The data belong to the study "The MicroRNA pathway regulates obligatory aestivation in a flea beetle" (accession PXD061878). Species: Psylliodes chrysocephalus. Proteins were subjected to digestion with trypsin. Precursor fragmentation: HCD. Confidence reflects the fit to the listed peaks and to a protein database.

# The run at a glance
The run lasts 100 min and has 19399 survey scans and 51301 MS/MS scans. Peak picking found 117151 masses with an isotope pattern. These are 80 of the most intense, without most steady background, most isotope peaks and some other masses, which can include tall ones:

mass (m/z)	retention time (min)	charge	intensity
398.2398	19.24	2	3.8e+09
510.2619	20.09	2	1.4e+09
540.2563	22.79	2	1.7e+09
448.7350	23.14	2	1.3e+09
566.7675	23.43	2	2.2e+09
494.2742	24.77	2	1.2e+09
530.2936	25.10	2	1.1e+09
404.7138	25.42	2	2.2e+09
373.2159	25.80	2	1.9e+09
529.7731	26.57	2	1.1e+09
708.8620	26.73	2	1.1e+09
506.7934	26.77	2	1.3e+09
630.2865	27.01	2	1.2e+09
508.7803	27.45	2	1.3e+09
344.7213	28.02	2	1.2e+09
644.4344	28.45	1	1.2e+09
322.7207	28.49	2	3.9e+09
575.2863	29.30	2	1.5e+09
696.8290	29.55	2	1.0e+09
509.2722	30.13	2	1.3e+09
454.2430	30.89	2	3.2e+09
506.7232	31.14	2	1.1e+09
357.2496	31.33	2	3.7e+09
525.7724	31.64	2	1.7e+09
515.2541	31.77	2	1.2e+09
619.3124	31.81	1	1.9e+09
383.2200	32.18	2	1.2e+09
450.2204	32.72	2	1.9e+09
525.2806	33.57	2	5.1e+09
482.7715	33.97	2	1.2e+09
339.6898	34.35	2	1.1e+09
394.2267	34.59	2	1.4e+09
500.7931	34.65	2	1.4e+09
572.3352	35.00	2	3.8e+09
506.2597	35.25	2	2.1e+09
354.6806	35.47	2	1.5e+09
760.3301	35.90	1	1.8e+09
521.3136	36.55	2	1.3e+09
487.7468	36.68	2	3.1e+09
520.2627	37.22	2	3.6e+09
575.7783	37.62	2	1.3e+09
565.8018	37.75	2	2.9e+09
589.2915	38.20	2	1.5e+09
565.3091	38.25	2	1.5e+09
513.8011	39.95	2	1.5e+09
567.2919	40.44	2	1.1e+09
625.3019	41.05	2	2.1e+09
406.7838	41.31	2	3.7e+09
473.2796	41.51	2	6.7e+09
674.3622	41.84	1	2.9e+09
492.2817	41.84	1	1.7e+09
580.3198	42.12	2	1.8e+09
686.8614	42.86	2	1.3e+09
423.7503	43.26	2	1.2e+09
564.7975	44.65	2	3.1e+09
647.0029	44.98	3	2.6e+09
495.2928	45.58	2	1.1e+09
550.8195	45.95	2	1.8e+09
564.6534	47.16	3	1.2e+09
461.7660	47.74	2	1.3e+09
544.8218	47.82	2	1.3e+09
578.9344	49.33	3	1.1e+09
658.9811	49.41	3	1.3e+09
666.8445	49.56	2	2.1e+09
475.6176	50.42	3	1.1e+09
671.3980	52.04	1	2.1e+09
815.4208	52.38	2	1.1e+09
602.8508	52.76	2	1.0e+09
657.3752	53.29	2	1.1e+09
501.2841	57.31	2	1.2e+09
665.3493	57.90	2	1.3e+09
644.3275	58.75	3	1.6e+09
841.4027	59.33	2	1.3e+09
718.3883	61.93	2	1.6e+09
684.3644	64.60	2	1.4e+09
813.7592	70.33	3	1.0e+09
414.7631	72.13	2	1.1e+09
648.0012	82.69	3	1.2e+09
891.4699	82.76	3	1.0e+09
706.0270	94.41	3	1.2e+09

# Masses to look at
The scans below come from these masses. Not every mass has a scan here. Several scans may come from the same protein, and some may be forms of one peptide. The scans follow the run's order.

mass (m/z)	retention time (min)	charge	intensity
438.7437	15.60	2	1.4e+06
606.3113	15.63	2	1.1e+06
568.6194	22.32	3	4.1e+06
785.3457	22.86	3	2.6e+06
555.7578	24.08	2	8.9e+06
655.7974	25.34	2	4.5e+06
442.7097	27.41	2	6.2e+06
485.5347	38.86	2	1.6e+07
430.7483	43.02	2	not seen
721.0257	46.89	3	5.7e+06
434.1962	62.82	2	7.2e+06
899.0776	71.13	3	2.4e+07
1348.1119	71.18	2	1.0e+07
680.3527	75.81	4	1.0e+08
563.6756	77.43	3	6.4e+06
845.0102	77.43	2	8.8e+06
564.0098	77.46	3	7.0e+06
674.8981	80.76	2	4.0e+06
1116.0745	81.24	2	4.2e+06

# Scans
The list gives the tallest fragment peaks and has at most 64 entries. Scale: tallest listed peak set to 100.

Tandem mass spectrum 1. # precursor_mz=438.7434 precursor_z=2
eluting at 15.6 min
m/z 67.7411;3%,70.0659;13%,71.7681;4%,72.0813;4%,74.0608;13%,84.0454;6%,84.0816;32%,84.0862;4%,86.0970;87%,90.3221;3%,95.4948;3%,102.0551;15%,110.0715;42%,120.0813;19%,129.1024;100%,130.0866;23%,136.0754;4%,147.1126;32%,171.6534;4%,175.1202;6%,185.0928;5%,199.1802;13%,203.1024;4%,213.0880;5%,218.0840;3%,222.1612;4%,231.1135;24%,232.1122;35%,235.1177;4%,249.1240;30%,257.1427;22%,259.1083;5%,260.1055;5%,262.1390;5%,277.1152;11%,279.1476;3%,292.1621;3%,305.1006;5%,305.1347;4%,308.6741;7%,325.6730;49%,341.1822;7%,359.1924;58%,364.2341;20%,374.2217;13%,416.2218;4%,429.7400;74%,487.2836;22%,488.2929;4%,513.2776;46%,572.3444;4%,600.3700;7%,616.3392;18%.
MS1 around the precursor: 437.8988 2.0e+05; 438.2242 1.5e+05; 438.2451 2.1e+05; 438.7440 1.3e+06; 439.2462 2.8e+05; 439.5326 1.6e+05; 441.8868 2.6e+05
Rank 1: EFIKPDK
P(correct): 95%
Also possible: n/a
Protein: Ig-like domain-containing protein (PSYICH_LOCUS13804, A0A9P0GKQ7)
Peak assignments: 147.1126 = y1; 262.1390 = y2; 359.1924 = y3; 487.2836 = y4; 600.3700 = y5; 374.2217 = y6++; 277.1152 = b2; 129.1024 = y1-H2O; 130.0866 = y1-NH3; 341.1822 = y3-H2O; 259.1083 = b2-H2O; 102.0551 = a1; 249.1240 = a2; 429.7400 = p-H2O++; 185.0928 = int(PD-CO); 213.0880 = int(PD); 70.0659 = immonium P; 84.0454 = immonium E-H2O; 84.0816 = immonium K-NH3; 86.0970 = immonium L/I; 120.0813 = immonium F

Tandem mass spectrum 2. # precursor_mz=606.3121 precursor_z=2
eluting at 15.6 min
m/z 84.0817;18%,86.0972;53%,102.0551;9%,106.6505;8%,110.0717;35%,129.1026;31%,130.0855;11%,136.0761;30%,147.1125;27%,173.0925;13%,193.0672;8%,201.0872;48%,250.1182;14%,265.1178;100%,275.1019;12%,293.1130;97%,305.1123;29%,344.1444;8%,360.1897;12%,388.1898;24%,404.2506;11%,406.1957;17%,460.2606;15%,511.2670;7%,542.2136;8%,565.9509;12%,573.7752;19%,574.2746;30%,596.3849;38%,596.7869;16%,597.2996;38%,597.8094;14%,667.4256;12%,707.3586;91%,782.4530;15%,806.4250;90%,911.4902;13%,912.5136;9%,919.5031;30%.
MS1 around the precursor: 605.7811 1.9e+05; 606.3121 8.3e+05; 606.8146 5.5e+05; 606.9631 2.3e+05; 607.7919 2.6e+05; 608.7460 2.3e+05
Rank 1: EYIVTSDKEK
P(correct): 85%
Also possible: another sequence or form, probability 15%
Protein: Ig-like domain-containing protein (PSYICH_LOCUS13804, A0A9P0GKQ7)
Peak assignments: 147.1125 = y1; 404.2506 = y3; 707.3586 = y6; 806.4250 = y7; 919.5031 = y8; 460.2606 = y8++; 293.1130 = b2; 406.1957 = b3; 129.1026 = y1-H2O; 130.0855 = y1-NH3; 275.1019 = b2-H2O; 388.1898 = b3-H2O; 102.0551 = a1; 265.1178 = a2; 597.2996 = p-H2O++; 84.0817 = immonium K-NH3; 86.0972 = immonium L/I; 136.0761 = immonium Y
Looks chimeric with: AEVEDAPPVKR [z=2] - 201.0872 = b2; 596.3849 = y5; 667.4256 = y6; 782.4530 = y7; 911.4902 = y8

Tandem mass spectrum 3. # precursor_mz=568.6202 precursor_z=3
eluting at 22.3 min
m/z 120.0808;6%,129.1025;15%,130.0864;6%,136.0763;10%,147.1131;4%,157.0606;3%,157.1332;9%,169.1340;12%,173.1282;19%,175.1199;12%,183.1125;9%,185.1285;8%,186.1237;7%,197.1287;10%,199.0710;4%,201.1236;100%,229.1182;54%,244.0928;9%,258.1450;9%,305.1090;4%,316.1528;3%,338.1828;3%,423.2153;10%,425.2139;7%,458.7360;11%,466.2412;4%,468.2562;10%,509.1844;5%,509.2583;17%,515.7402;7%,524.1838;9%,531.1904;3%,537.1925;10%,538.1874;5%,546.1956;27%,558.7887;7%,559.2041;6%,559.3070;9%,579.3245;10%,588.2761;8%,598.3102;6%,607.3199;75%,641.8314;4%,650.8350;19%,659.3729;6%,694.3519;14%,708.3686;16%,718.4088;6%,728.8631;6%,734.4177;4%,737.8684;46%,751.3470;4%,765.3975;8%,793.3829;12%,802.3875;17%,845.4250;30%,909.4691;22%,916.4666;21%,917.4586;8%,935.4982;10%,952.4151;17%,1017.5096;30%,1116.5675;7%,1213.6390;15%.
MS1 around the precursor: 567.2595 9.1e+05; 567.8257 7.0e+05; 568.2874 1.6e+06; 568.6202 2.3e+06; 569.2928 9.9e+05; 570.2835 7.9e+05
Rank 1: VESSSPVTAHEIQYR selected as M+1
P(correct): 99%
Also possible: n/a
Protein: Ig-like domain-containing protein (PSYICH_LOCUS13804, A0A9P0GKQ7)
Peak assignments: 175.1199 = y1; 338.1828 = y2; 466.2412 = y3; 579.3245 = y4; 708.3686 = y5; 845.4250 = y6; 423.2153 = y6++; 916.4666 = y7; 458.7360 = y7++; 1017.5096 = y8; 509.2583 = y8++; 1116.5675 = y9; 558.7887 = y9++; 1213.6390 = y10; 607.3199 = y10++; 650.8350 = y11++; 694.3519 = y12++; 737.8684 = y13++; 802.3875 = y14++; 229.1182 = b2; 316.1528 = b3; 598.3102 = y10-H2O++; 641.8314 = y11-H2O++; 728.8631 = y13-H2O++; 793.3829 = y14-H2O++; 201.1236 = a2; 169.1340 = int(PV-CO); 197.1287 = int(PV); 136.0763 = immonium Y

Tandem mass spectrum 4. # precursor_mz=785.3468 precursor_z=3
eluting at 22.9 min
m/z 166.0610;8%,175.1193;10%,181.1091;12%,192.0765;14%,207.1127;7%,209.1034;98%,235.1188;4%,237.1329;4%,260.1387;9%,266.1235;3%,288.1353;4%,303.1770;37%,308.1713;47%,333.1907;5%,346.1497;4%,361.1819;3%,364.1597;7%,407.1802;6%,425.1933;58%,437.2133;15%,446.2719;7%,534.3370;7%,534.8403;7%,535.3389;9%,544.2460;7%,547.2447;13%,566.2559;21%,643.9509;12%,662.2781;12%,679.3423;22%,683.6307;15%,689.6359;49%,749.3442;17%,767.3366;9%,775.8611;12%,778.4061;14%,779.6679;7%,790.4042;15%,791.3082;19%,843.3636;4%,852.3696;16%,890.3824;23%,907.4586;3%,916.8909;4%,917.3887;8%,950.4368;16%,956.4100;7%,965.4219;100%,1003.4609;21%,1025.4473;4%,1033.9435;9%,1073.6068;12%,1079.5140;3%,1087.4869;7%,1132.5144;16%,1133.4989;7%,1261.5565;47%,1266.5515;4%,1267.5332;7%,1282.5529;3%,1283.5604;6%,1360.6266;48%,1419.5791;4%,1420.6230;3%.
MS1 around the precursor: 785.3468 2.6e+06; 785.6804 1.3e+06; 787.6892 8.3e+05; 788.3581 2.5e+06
Rank 1: TWHPEHFTC[+57.0215]AHC[+57.0215]SQELGTR
P(correct): 99%
Also possible: n/a
Protein: LIM zinc-binding domain-containing protein (PSYICH_LOCUS10856, A0A9P0GD05)
Peak assignments: 175.1193 = y1; 333.1907 = y3; 446.2719 = y4; 790.4042 = y7; 950.4368 = y8; 1087.4869 = y9; 544.2460 = y9++; 852.3696 = y14++; 916.8909 = y15++; 965.4219 = y16++; 643.9509 = y16+++; 1033.9435 = y17++; 689.6359 = y17+++; 288.1353 = b2; 425.1933 = b3; 1267.5332 = b10; 843.3636 = y14-H2O++; 956.4100 = y16-H2O++; 1025.4473 = y17-NH3++; 407.1802 = b3-H2O; 260.1387 = a2; 779.6679 = p-NH3+++; 346.1497 = int(HPE-H2O); 364.1597 = int(HPE); 917.3887 = y15++ isotope
Looks chimeric with: AHVEELVEDEDQR [z=2] - 209.1034 = b2; 303.1770 = y2; 308.1713 = b3; 437.2133 = b4; 547.2447 = y4; 566.2559 = b5; 662.2781 = y5; 679.3423 = b6; 778.4061 = b7; 890.3824 = y7; 1132.5144 = y9; 1261.5565 = y10; 1266.5515 = b11; 1360.6266 = y11

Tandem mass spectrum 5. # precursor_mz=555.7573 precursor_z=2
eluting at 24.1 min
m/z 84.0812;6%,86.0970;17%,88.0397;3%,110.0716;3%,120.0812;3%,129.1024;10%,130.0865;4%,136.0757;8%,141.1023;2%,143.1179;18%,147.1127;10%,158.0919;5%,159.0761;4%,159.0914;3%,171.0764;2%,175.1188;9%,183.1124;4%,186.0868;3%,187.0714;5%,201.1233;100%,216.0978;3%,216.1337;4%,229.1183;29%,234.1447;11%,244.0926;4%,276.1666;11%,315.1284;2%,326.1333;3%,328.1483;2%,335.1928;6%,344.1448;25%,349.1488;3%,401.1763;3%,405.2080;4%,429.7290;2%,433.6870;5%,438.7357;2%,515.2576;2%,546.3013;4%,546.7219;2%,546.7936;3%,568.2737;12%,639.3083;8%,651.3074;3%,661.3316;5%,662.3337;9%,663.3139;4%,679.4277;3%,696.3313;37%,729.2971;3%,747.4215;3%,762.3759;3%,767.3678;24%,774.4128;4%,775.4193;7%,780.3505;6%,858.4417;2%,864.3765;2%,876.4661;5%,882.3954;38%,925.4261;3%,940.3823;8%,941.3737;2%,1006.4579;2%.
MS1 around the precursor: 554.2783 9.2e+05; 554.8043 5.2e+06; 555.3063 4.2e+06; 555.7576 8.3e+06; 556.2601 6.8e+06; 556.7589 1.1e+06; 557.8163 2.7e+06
Rank 1: DLDAGAYETR
P(correct): 99%
Also possible: n/a
Protein: Ig-like domain-containing protein (PSYICH_LOCUS13804, A0A9P0GKQ7)
Peak assignments: 175.1188 = y1; 276.1666 = y2; 405.2080 = y3; 568.2737 = y4; 639.3083 = y5; 696.3313 = y6; 767.3678 = y7; 882.3954 = y8; 229.1183 = b2; 344.1448 = b3; 158.0919 = y1-NH3; 864.3765 = y8-H2O; 326.1333 = b3-H2O; 88.0397 = a1; 201.1233 = a2; 159.0761 = int(DA-CO); 187.0714 = int(DA); 244.0926 = int(DAG); 315.1284 = int(DAGA); 86.0970 = immonium L/I; 136.0757 = immonium Y
Looks chimeric with: REDLFITSK [z=2] - 147.1127 = y1; 234.1447 = y2; 335.1928 = y3; 401.1763 = b3; 661.3316 = b5; 774.4128 = b6

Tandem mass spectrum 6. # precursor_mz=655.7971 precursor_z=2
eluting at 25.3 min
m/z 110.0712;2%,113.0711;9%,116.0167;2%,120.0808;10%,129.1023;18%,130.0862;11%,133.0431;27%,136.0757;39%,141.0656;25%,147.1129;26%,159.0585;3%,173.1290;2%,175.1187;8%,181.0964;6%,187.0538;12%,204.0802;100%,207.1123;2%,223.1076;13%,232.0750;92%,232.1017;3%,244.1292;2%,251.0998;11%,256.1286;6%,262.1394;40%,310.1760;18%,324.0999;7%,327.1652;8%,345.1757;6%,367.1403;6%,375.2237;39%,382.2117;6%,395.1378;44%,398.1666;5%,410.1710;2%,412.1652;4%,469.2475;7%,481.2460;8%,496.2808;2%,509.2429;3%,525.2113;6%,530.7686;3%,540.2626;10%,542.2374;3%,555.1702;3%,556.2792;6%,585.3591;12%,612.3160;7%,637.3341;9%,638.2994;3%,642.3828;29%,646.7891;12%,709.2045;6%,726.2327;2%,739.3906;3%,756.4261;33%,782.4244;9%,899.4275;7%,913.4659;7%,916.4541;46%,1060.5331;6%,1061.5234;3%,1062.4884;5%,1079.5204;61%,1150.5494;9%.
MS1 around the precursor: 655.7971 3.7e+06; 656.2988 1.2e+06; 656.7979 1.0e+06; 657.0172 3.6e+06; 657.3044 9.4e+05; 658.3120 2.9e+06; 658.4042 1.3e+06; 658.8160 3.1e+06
Rank 1: C[+57.0215]AYC[+57.0215]NGPILDK
P(correct): 99%
Also possible: n/a
Protein: LIM zinc-binding domain-containing protein (PSYICH_LOCUS10856, A0A9P0GD05)
Peak assignments: 147.1129 = y1; 262.1394 = y2; 375.2237 = y3; 585.3591 = y5; 642.3828 = y6; 756.4261 = y7; 916.4541 = y8; 1079.5204 = y9; 540.2626 = y9++; 1150.5494 = y10; 232.0750 = b2; 395.1378 = b3; 555.1702 = b4; 726.2327 = b6; 129.1023 = y1-H2O; 130.0862 = y1-NH3; 244.1292 = y2-H2O; 739.3906 = y7-NH3; 899.4275 = y8-NH3; 1062.4884 = y9-NH3; 709.2045 = b6-NH3; 133.0431 = a1; 204.0802 = a2; 367.1403 = a3; 646.7891 = p-H2O++; 324.0999 = int(YC[+57.0215]); 136.0757 = immonium Y

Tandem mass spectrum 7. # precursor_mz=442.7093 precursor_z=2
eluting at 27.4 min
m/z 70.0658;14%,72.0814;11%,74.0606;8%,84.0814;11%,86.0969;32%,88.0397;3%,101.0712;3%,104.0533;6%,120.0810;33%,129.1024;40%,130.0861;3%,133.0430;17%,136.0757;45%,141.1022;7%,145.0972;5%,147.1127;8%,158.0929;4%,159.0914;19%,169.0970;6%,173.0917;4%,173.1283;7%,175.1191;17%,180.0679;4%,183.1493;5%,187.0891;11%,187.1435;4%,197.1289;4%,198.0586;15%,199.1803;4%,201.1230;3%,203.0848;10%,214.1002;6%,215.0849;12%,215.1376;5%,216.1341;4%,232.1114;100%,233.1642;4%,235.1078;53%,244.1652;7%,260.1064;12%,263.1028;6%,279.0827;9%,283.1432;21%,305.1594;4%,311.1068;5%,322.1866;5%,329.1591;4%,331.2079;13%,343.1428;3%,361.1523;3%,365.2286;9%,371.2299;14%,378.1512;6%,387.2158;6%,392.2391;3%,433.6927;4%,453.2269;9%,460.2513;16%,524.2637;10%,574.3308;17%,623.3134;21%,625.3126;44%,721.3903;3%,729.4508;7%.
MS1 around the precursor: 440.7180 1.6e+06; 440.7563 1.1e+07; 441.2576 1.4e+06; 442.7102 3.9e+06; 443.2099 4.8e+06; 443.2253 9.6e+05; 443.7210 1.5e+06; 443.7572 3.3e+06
Rank 1: C[+57.0215]VTAMFR
P(correct): 99%
Also possible: n/a
Protein: LIM zinc-binding domain-containing protein (PSYICH_LOCUS10856, A0A9P0GD05)
Peak assignments: 175.1191 = y1; 322.1866 = y2; 453.2269 = y3; 524.2637 = y4; 625.3126 = y5; 260.1064 = b2; 361.1523 = b3; 158.0929 = y1-NH3; 305.1594 = y2-NH3; 343.1428 = b3-H2O; 133.0430 = a1; 232.1114 = a2; 72.0814 = immonium V; 74.0606 = immonium T; 104.0533 = immonium M; 120.0810 = immonium F

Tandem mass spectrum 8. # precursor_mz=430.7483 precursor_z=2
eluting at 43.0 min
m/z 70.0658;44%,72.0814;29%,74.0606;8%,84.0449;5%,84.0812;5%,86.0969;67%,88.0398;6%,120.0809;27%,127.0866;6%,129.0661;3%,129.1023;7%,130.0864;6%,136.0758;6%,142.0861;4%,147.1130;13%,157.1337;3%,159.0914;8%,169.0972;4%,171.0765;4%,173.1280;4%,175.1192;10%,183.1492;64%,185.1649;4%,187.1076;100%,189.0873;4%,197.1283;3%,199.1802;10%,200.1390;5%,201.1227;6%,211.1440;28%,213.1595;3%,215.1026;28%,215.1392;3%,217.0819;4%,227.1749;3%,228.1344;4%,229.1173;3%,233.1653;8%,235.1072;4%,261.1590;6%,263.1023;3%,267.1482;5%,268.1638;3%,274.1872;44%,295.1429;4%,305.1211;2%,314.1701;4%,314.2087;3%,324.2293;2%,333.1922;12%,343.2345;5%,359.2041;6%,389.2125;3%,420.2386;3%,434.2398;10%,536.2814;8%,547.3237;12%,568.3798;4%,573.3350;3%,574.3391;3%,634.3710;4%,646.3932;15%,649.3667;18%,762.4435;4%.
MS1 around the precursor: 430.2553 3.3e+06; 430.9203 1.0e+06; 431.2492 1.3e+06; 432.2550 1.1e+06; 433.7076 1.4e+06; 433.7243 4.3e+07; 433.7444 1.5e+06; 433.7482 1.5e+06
Rank 1: DVVLTWK
P(correct): 98%
Also possible: n/a
Protein: Ig-like domain-containing protein (PSYICH_LOCUS13804, A0A9P0GKQ7)
Peak assignments: 147.1130 = y1; 333.1922 = y2; 434.2398 = y3; 547.3237 = y4; 646.3932 = y5; 215.1026 = b2; 314.1701 = b3; 129.1023 = y1-H2O; 130.0864 = y1-NH3; 88.0398 = a1; 187.1076 = a2; 185.1649 = int(VL-CO); 197.1283 = int(LT-H2O); 213.1595 = int(VL); 215.1392 = int(LT); 314.2087 = int(VLT); 72.0814 = immonium V; 74.0606 = immonium T; 84.0812 = immonium K-NH3; 86.0969 = immonium L/I; 159.0914 = immonium W

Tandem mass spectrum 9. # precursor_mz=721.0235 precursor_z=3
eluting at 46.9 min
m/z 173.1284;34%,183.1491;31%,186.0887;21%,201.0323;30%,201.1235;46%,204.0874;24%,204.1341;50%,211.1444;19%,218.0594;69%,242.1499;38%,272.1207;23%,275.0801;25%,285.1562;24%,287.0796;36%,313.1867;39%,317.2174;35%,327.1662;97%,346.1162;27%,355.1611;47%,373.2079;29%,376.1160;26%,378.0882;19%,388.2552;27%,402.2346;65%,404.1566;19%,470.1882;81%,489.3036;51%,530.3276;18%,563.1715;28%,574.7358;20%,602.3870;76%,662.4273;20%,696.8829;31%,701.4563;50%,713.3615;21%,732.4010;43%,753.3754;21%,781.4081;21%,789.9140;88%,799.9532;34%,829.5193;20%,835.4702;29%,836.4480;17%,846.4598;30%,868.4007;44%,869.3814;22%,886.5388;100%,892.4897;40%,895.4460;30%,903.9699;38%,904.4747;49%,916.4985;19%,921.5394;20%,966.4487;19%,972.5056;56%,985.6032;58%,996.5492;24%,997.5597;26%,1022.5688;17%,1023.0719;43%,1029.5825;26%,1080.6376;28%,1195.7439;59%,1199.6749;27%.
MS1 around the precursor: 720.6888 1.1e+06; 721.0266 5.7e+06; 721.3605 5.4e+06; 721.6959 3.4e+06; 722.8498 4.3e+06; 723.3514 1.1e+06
Rank 1: GC[+57.0215]C[+57.0215]NAC[+57.0215]DKPIVGQVITALGK
P(correct): 99%
Also possible: n/a
Protein: LIM zinc-binding domain-containing protein (PSYICH_LOCUS10856, A0A9P0GD05)
Peak assignments: 204.1341 = y2; 317.2174 = y3; 388.2552 = y4; 489.3036 = y5; 602.3870 = y6; 701.4563 = y7; 829.5193 = y8; 886.5388 = y9; 985.6032 = y10; 1195.7439 = y12; 662.4273 = y13++; 799.9532 = y15++; 835.4702 = y16++; 892.4897 = y17++; 972.5056 = y18++; 218.0594 = b2; 378.0882 = b3; 563.1715 = b5; 242.1499 = int(ALG); 285.1562 = int(VGQ); 346.1162 = int(C[+57.0215]NA)

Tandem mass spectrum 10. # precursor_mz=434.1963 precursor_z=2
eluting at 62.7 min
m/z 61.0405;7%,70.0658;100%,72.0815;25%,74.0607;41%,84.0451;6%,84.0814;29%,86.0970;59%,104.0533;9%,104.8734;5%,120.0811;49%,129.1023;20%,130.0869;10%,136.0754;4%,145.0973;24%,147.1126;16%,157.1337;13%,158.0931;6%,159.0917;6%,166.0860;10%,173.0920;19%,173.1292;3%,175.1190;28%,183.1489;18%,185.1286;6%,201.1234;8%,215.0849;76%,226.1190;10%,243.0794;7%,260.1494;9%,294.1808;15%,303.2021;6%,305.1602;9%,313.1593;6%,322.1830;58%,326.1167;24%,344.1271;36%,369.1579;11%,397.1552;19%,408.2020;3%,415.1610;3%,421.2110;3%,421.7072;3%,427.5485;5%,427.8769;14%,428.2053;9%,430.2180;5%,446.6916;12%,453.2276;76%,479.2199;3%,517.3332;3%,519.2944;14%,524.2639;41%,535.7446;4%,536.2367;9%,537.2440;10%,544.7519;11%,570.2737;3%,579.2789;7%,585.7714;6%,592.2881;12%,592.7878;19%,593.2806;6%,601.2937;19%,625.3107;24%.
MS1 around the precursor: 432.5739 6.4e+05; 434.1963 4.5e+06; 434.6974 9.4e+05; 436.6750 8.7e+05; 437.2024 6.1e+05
Against scan 7, the neutral mass is about 17.03 Da lighter. Recurring here: that scan's y1, y2, y3, y4 and y5. Moved by the same mass: that scan's b2 to 243.0794, b3 to 344.1271.
Rank 1: C[+39.9949]VTAMFR
P(correct): 70%
Also possible: another sequence or form, probability 30%
Protein: LIM zinc-binding domain-containing protein (PSYICH_LOCUS10856, A0A9P0GD05), if the peptide is right
Peak assignments: 175.1190 = y1; 322.1830 = y2; 453.2276 = y3; 524.2639 = y4; 625.3107 = y5; 313.1593 = y5++; 243.0794 = b2; 344.1271 = b3; 415.1610 = b4; 158.0931 = y1-NH3; 305.1602 = y2-NH3; 326.1167 = b3-H2O; 397.1552 = b4-H2O; 215.0849 = a2; 145.0973 = int(TA-CO); 173.0920 = int(TA); 173.1292 = int(VT-CO); 201.1234 = int(VT); 72.0815 = immonium V; 74.0607 = immonium T; 104.0533 = immonium M; 120.0811 = immonium F

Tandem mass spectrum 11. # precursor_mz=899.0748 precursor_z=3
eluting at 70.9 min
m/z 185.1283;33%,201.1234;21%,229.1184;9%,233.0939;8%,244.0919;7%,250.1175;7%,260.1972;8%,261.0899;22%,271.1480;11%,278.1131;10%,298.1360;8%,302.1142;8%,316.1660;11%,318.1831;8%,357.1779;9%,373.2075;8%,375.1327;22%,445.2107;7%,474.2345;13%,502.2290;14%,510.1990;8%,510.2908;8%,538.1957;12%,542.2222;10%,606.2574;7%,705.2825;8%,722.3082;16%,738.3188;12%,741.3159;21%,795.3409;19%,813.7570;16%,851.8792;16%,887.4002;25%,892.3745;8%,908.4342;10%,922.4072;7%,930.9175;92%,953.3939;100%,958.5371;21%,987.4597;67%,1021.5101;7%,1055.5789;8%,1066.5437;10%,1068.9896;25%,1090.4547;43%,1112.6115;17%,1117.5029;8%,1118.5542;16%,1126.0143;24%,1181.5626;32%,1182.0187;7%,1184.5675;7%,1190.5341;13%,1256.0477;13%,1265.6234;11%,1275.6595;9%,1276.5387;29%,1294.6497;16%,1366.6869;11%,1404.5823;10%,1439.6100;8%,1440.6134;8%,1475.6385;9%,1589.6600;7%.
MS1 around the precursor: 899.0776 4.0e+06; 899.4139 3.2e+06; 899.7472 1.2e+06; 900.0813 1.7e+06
Rank 1: AIMENYISALNAQWHPDC[+57.0215]FVC[+57.0215]R
P(correct): 99%
Also possible: n/a
Protein: LIM zinc-binding domain-containing protein (PSYICH_LOCUS10856, A0A9P0GD05)
Peak assignments: 741.3159 = y5; 953.3939 = y7; 1090.4547 = y8; 1276.5387 = y9; 1404.5823 = y10; 1475.6385 = y11; 738.3188 = y11++; 1589.6600 = y12; 795.3409 = y12++; 851.8792 = y13++; 887.4002 = y14++; 930.9175 = y15++; 987.4597 = y16++; 1068.9896 = y17++; 1126.0143 = y18++; 1190.5341 = y19++; 1256.0477 = y20++; 185.1283 = b2; 316.1660 = b3; 445.2107 = b4; 922.4072 = y15-NH3++; 1117.5029 = y18-NH3++; 1182.0187 = y19-NH3++; 542.2222 = b5-NH3; 201.1234 = int(IS); 233.0939 = int(ME-CO); 244.0919 = int(EN); 250.1175 = int(NY-CO); 261.0899 = int(ME); 278.1131 = int(NY); 375.1327 = int(MEN); 538.1957 = int(MENY)
Looks chimeric with: LGFLTFC[+57.0215]PTNLGTTVR [z=2] - 318.1831 = b3; 958.5371 = y9; 1118.5542 = y10; 1265.6234 = y11

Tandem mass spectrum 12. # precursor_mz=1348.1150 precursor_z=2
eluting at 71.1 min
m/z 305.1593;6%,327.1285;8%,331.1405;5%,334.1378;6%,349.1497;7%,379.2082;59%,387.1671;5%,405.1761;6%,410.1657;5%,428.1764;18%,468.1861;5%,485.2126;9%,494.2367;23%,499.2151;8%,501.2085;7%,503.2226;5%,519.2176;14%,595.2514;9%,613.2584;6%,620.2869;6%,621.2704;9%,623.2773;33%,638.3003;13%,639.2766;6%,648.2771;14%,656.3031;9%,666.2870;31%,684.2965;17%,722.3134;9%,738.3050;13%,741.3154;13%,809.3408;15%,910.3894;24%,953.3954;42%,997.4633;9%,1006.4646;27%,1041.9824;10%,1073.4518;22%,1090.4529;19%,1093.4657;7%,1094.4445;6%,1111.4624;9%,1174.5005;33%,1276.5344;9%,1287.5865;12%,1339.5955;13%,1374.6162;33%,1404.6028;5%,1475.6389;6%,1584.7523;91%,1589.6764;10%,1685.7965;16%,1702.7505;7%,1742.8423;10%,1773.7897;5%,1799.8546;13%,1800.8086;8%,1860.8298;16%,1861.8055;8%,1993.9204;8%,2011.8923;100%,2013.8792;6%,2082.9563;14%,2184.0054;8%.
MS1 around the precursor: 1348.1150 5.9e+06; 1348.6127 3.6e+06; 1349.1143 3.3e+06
Same neutral mass as scan 11, at another charge and at about the same time. Shared peaks include that scan's y5, y7, y8, y9, y10, y11, y11++ and y12.
Rank 1: AIMENYISALNAQWHPDC[+57.0215]FVC[+57.0215]R
P(correct): 99%
Also possible: n/a
Protein: LIM zinc-binding domain-containing protein (PSYICH_LOCUS10856, A0A9P0GD05)
Peak assignments: 741.3154 = y5; 953.3954 = y7; 1090.4529 = y8; 1276.5344 = y9; 1404.6028 = y10; 1475.6389 = y11; 738.3050 = y11++; 1589.6764 = y12; 1702.7505 = y13; 1773.7897 = y14; 1860.8298 = y15; 722.3134 = b6; 1742.8423 = b15; 1339.5955 = p-NH3++

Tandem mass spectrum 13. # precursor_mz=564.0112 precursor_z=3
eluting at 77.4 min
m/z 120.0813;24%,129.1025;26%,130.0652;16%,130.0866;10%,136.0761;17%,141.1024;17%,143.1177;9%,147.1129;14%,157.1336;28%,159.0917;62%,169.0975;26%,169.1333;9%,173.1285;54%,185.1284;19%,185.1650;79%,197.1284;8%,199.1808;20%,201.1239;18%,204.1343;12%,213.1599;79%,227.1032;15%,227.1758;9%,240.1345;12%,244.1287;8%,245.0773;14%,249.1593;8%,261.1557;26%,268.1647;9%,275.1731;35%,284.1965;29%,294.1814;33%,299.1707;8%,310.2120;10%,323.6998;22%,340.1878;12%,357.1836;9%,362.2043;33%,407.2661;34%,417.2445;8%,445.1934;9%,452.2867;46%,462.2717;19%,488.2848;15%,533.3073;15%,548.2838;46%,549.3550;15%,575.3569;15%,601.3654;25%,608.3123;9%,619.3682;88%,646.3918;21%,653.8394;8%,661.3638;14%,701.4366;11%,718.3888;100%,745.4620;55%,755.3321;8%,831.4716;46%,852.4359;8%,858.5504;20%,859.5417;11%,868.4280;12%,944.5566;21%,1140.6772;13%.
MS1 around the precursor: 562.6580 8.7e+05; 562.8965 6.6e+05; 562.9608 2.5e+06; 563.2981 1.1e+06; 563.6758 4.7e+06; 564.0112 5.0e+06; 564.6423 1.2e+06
Rank 1: IVAPAPPVILGIWTNK selected as M+1
P(correct): 99%
Also possible: n/a
Protein: Ig-like domain-containing protein (PSYICH_LOCUS13804, A0A9P0GKQ7)
Peak assignments: 147.1129 = y1; 261.1557 = y2; 362.2043 = y3; 548.2838 = y4; 661.3638 = y5; 718.3888 = y6; 831.4716 = y7; 944.5566 = y8; 1140.6772 = y10; 619.3682 = y11++; 213.1599 = b2; 284.1965 = b3; 452.2867 = b5; 646.3918 = b7; 745.4620 = b8; 858.5504 = b9; 129.1025 = y1-H2O; 130.0866 = y1-NH3; 244.1287 = y2-NH3; 185.1650 = a2; 141.1024 = int(AP-CO); 169.0975 = int(AP); 169.1333 = int(PV-CO); 197.1284 = int(PV); 199.1808 = int(IL-CO); 227.1758 = int(IL); 240.1345 = int(APA); 268.1647 = int(VAP); 294.1814 = int(PPV); 310.2120 = int(PVI); 407.2661 = int(PPVI); 462.2717 = int(PAPPV); 575.3569 = int(PAPPVI); 159.0917 = immonium W

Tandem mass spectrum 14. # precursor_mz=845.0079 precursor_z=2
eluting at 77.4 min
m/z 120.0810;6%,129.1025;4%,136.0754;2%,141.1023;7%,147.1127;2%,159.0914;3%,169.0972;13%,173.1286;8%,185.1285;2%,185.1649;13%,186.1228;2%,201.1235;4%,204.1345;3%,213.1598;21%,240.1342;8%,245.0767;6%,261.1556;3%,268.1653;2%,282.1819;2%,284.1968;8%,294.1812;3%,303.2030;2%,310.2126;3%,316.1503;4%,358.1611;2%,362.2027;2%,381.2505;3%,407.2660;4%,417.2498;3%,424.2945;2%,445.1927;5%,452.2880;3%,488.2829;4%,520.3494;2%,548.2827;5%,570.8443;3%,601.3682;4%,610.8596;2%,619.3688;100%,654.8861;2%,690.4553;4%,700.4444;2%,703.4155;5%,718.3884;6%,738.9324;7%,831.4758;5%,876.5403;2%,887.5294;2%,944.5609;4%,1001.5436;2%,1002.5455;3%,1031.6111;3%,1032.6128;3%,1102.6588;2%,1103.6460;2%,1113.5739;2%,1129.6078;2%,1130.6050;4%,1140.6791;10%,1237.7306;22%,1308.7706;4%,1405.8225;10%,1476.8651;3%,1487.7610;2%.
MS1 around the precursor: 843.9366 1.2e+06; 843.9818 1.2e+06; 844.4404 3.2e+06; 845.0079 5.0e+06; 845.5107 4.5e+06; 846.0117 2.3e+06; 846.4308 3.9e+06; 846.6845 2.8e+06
Rank 1: IVAPAPPVILGIWTNK
P(correct): 99%
Also possible: n/a
Protein: Ig-like domain-containing protein (PSYICH_LOCUS13804, A0A9P0GKQ7)
Peak assignments: 147.1127 = y1; 261.1556 = y2; 362.2027 = y3; 548.2827 = y4; 718.3884 = y6; 831.4758 = y7; 944.5609 = y8; 1140.6791 = y10; 570.8443 = y10++; 1237.7306 = y11; 619.3688 = y11++; 1308.7706 = y12; 654.8861 = y12++; 1405.8225 = y13; 703.4155 = y13++; 1476.8651 = y14; 738.9324 = y14++; 213.1598 = b2; 284.1968 = b3; 381.2505 = b4; 452.2880 = b5; 129.1025 = y1-H2O; 610.8596 = y11-NH3++; 185.1649 = a2; 424.2945 = a5; 141.1023 = int(AP-CO); 169.0972 = int(AP); 240.1342 = int(APA); 268.1653 = int(VAP); 294.1812 = int(PPV); 310.2126 = int(PVI); 407.2660 = int(PPVI); 520.3494 = int(PPVIL); 159.0914 = immonium W

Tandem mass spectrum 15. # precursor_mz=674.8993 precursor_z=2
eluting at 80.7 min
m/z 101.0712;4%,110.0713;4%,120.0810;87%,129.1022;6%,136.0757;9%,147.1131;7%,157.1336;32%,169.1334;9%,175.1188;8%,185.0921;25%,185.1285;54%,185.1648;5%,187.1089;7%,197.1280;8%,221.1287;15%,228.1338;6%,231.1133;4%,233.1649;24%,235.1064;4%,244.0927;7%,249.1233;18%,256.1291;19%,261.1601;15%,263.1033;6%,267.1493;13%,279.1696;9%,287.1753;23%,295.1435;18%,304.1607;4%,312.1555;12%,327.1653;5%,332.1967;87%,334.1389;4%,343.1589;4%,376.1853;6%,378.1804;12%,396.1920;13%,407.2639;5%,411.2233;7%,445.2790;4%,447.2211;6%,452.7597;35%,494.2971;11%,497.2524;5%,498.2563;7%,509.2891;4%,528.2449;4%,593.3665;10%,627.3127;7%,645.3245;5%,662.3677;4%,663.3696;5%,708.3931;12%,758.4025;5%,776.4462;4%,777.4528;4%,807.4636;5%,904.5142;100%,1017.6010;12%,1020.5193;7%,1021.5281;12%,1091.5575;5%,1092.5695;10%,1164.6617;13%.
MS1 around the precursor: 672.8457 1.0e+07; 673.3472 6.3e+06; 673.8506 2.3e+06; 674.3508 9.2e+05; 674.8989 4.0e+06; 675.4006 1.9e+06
Rank 1: ALFLPVDVSFLK
P(correct): 99%
Also possible: n/a
Protein: Aladin seven-bladed propeller domain-containing protein (PSYICH_LOCUS5389, A0A9P0CSY2)
Peak assignments: 147.1131 = y1; 407.2639 = y3; 494.2971 = y4; 593.3665 = y5; 708.3931 = y6; 807.4636 = y7; 904.5142 = y8; 452.7597 = y8++; 1017.6010 = y9; 1164.6617 = y10; 185.1285 = b2; 332.1967 = b3; 445.2790 = b4; 129.1022 = y1-H2O; 157.1336 = a2; 169.1334 = int(PV-CO); 187.1089 = int(VS); 197.1280 = int(PV); 233.1649 = int(LF-CO); 235.1064 = int(SF); 261.1601 = int(LF); 312.1555 = int(PVD); 411.2233 = int(PVDV); 498.2563 = int(PVDVS); 645.3245 = int(PVDVSF); 120.0810 = immonium F

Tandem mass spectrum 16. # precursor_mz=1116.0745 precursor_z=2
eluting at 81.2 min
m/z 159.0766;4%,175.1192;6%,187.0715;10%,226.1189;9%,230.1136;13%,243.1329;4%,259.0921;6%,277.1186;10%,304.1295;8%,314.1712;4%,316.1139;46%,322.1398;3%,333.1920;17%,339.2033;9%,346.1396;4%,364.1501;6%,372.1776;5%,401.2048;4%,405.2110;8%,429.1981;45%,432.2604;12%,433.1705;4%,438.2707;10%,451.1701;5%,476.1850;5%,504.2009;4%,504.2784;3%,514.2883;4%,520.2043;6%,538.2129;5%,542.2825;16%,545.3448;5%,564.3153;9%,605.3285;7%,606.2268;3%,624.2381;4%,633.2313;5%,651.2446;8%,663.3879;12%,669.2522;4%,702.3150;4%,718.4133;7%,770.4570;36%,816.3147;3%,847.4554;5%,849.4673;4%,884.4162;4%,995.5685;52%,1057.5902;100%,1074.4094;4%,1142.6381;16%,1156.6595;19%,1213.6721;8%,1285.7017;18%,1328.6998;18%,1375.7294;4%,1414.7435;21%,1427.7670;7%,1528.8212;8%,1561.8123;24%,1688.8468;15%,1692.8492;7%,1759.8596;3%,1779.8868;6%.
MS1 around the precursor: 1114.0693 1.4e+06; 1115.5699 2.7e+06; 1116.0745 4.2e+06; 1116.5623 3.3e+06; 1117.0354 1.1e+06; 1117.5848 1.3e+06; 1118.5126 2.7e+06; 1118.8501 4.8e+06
Rank 1: DAELIC[+57.0215]TVDAFPQPQIVWK selected as M+1
P(correct): 90%
Also possible: n/a
Protein: Ig-like domain-containing protein (PSYICH_LOCUS13804, A0A9P0GKQ7)
Peak assignments: 333.1920 = y2; 432.2604 = y3; 545.3448 = y4; 770.4570 = y6; 995.5685 = y8; 1142.6381 = y9; 1213.6721 = y10; 1328.6998 = y11; 1427.7670 = y12; 1528.8212 = y13; 1688.8468 = y14; 187.0715 = b2; 316.1139 = b3; 429.1981 = b4; 542.2825 = b5; 702.3150 = b6; 884.4162 = b8-H2O; 159.0766 = a2; 401.2048 = a4; 514.2883 = a5; 226.1189 = int(PQ); 243.1329 = int(EL); 314.1712 = int(AEL); 339.2033 = int(PQI); 438.2707 = int(PQIV); 476.1850 = int(C[+57.0215]TVD); 564.3153 = int(PQPQI)

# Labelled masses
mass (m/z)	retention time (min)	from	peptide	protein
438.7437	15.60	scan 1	EFIKPDK	Ig-like domain-containing protein (A0A9P0GKQ7)
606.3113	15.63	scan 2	EYIVTSDKEK	Ig-like domain-containing protein (A0A9P0GKQ7)
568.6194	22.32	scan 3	VESSSPVTAHEIQYR selected as M+1	Ig-like domain-containing protein (A0A9P0GKQ7)
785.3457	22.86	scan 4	TWHPEHFTC[+57.0215]AHC[+57.0215]SQELGTR	LIM zinc-binding domain-containing protein (A0A9P0GD05)
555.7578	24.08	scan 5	DLDAGAYETR	Ig-like domain-containing protein (A0A9P0GKQ7)
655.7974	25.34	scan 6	C[+57.0215]AYC[+57.0215]NGPILDK	LIM zinc-binding domain-containing protein (A0A9P0GD05)
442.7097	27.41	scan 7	C[+57.0215]VTAMFR	LIM zinc-binding domain-containing protein (A0A9P0GD05)
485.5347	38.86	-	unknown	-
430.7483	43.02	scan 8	DVVLTWK	Ig-like domain-containing protein (A0A9P0GKQ7)
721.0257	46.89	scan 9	GC[+57.0215]C[+57.0215]NAC[+57.0215]DKPIVGQVITALGK	LIM zinc-binding domain-containing protein (A0A9P0GD05)
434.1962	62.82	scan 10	C[+39.9949]VTAMFR (uncertain)	LIM zinc-binding domain-containing protein (A0A9P0GD05), if the peptide is right
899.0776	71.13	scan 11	AIMENYISALNAQWHPDC[+57.0215]FVC[+57.0215]R	LIM zinc-binding domain-containing protein (A0A9P0GD05)
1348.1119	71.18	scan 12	AIMENYISALNAQWHPDC[+57.0215]FVC[+57.0215]R	LIM zinc-binding domain-containing protein (A0A9P0GD05)
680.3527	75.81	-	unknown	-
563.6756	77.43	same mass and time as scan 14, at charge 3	IVAPAPPVILGIWTNK	Ig-like domain-containing protein (A0A9P0GKQ7)
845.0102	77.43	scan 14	IVAPAPPVILGIWTNK	Ig-like domain-containing protein (A0A9P0GKQ7)
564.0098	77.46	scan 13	IVAPAPPVILGIWTNK selected as M+1	Ig-like domain-containing protein (A0A9P0GKQ7)
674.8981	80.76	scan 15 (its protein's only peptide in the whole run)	ALFLPVDVSFLK	Aladin seven-bladed propeller domain-containing protein (A0A9P0CSY2) (rests on one peptide)
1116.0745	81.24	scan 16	DAELIC[+57.0215]TVDAFPQPQIVWK selected as M+1	Ig-like domain-containing protein (A0A9P0GKQ7)

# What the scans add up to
- Scans 1, 2, 3, 5, 8, 13, 14 and 16: 7 peptides of Ig-like domain-containing protein (PSYICH_LOCUS13804, A0A9P0GKQ7). These scans cover residues 166-181, 266-294, 361-367, 371-392 and 422-431 of its 531 residues.
- Scans 4, 6, 7, 9, 11 and 12: 5 peptides of LIM zinc-binding domain-containing protein (PSYICH_LOCUS10856, A0A9P0GD05). These scans cover residues 20-58, 81-91, 146-167 and 210-216 of its 255 residues. Scan 10 may belong here too.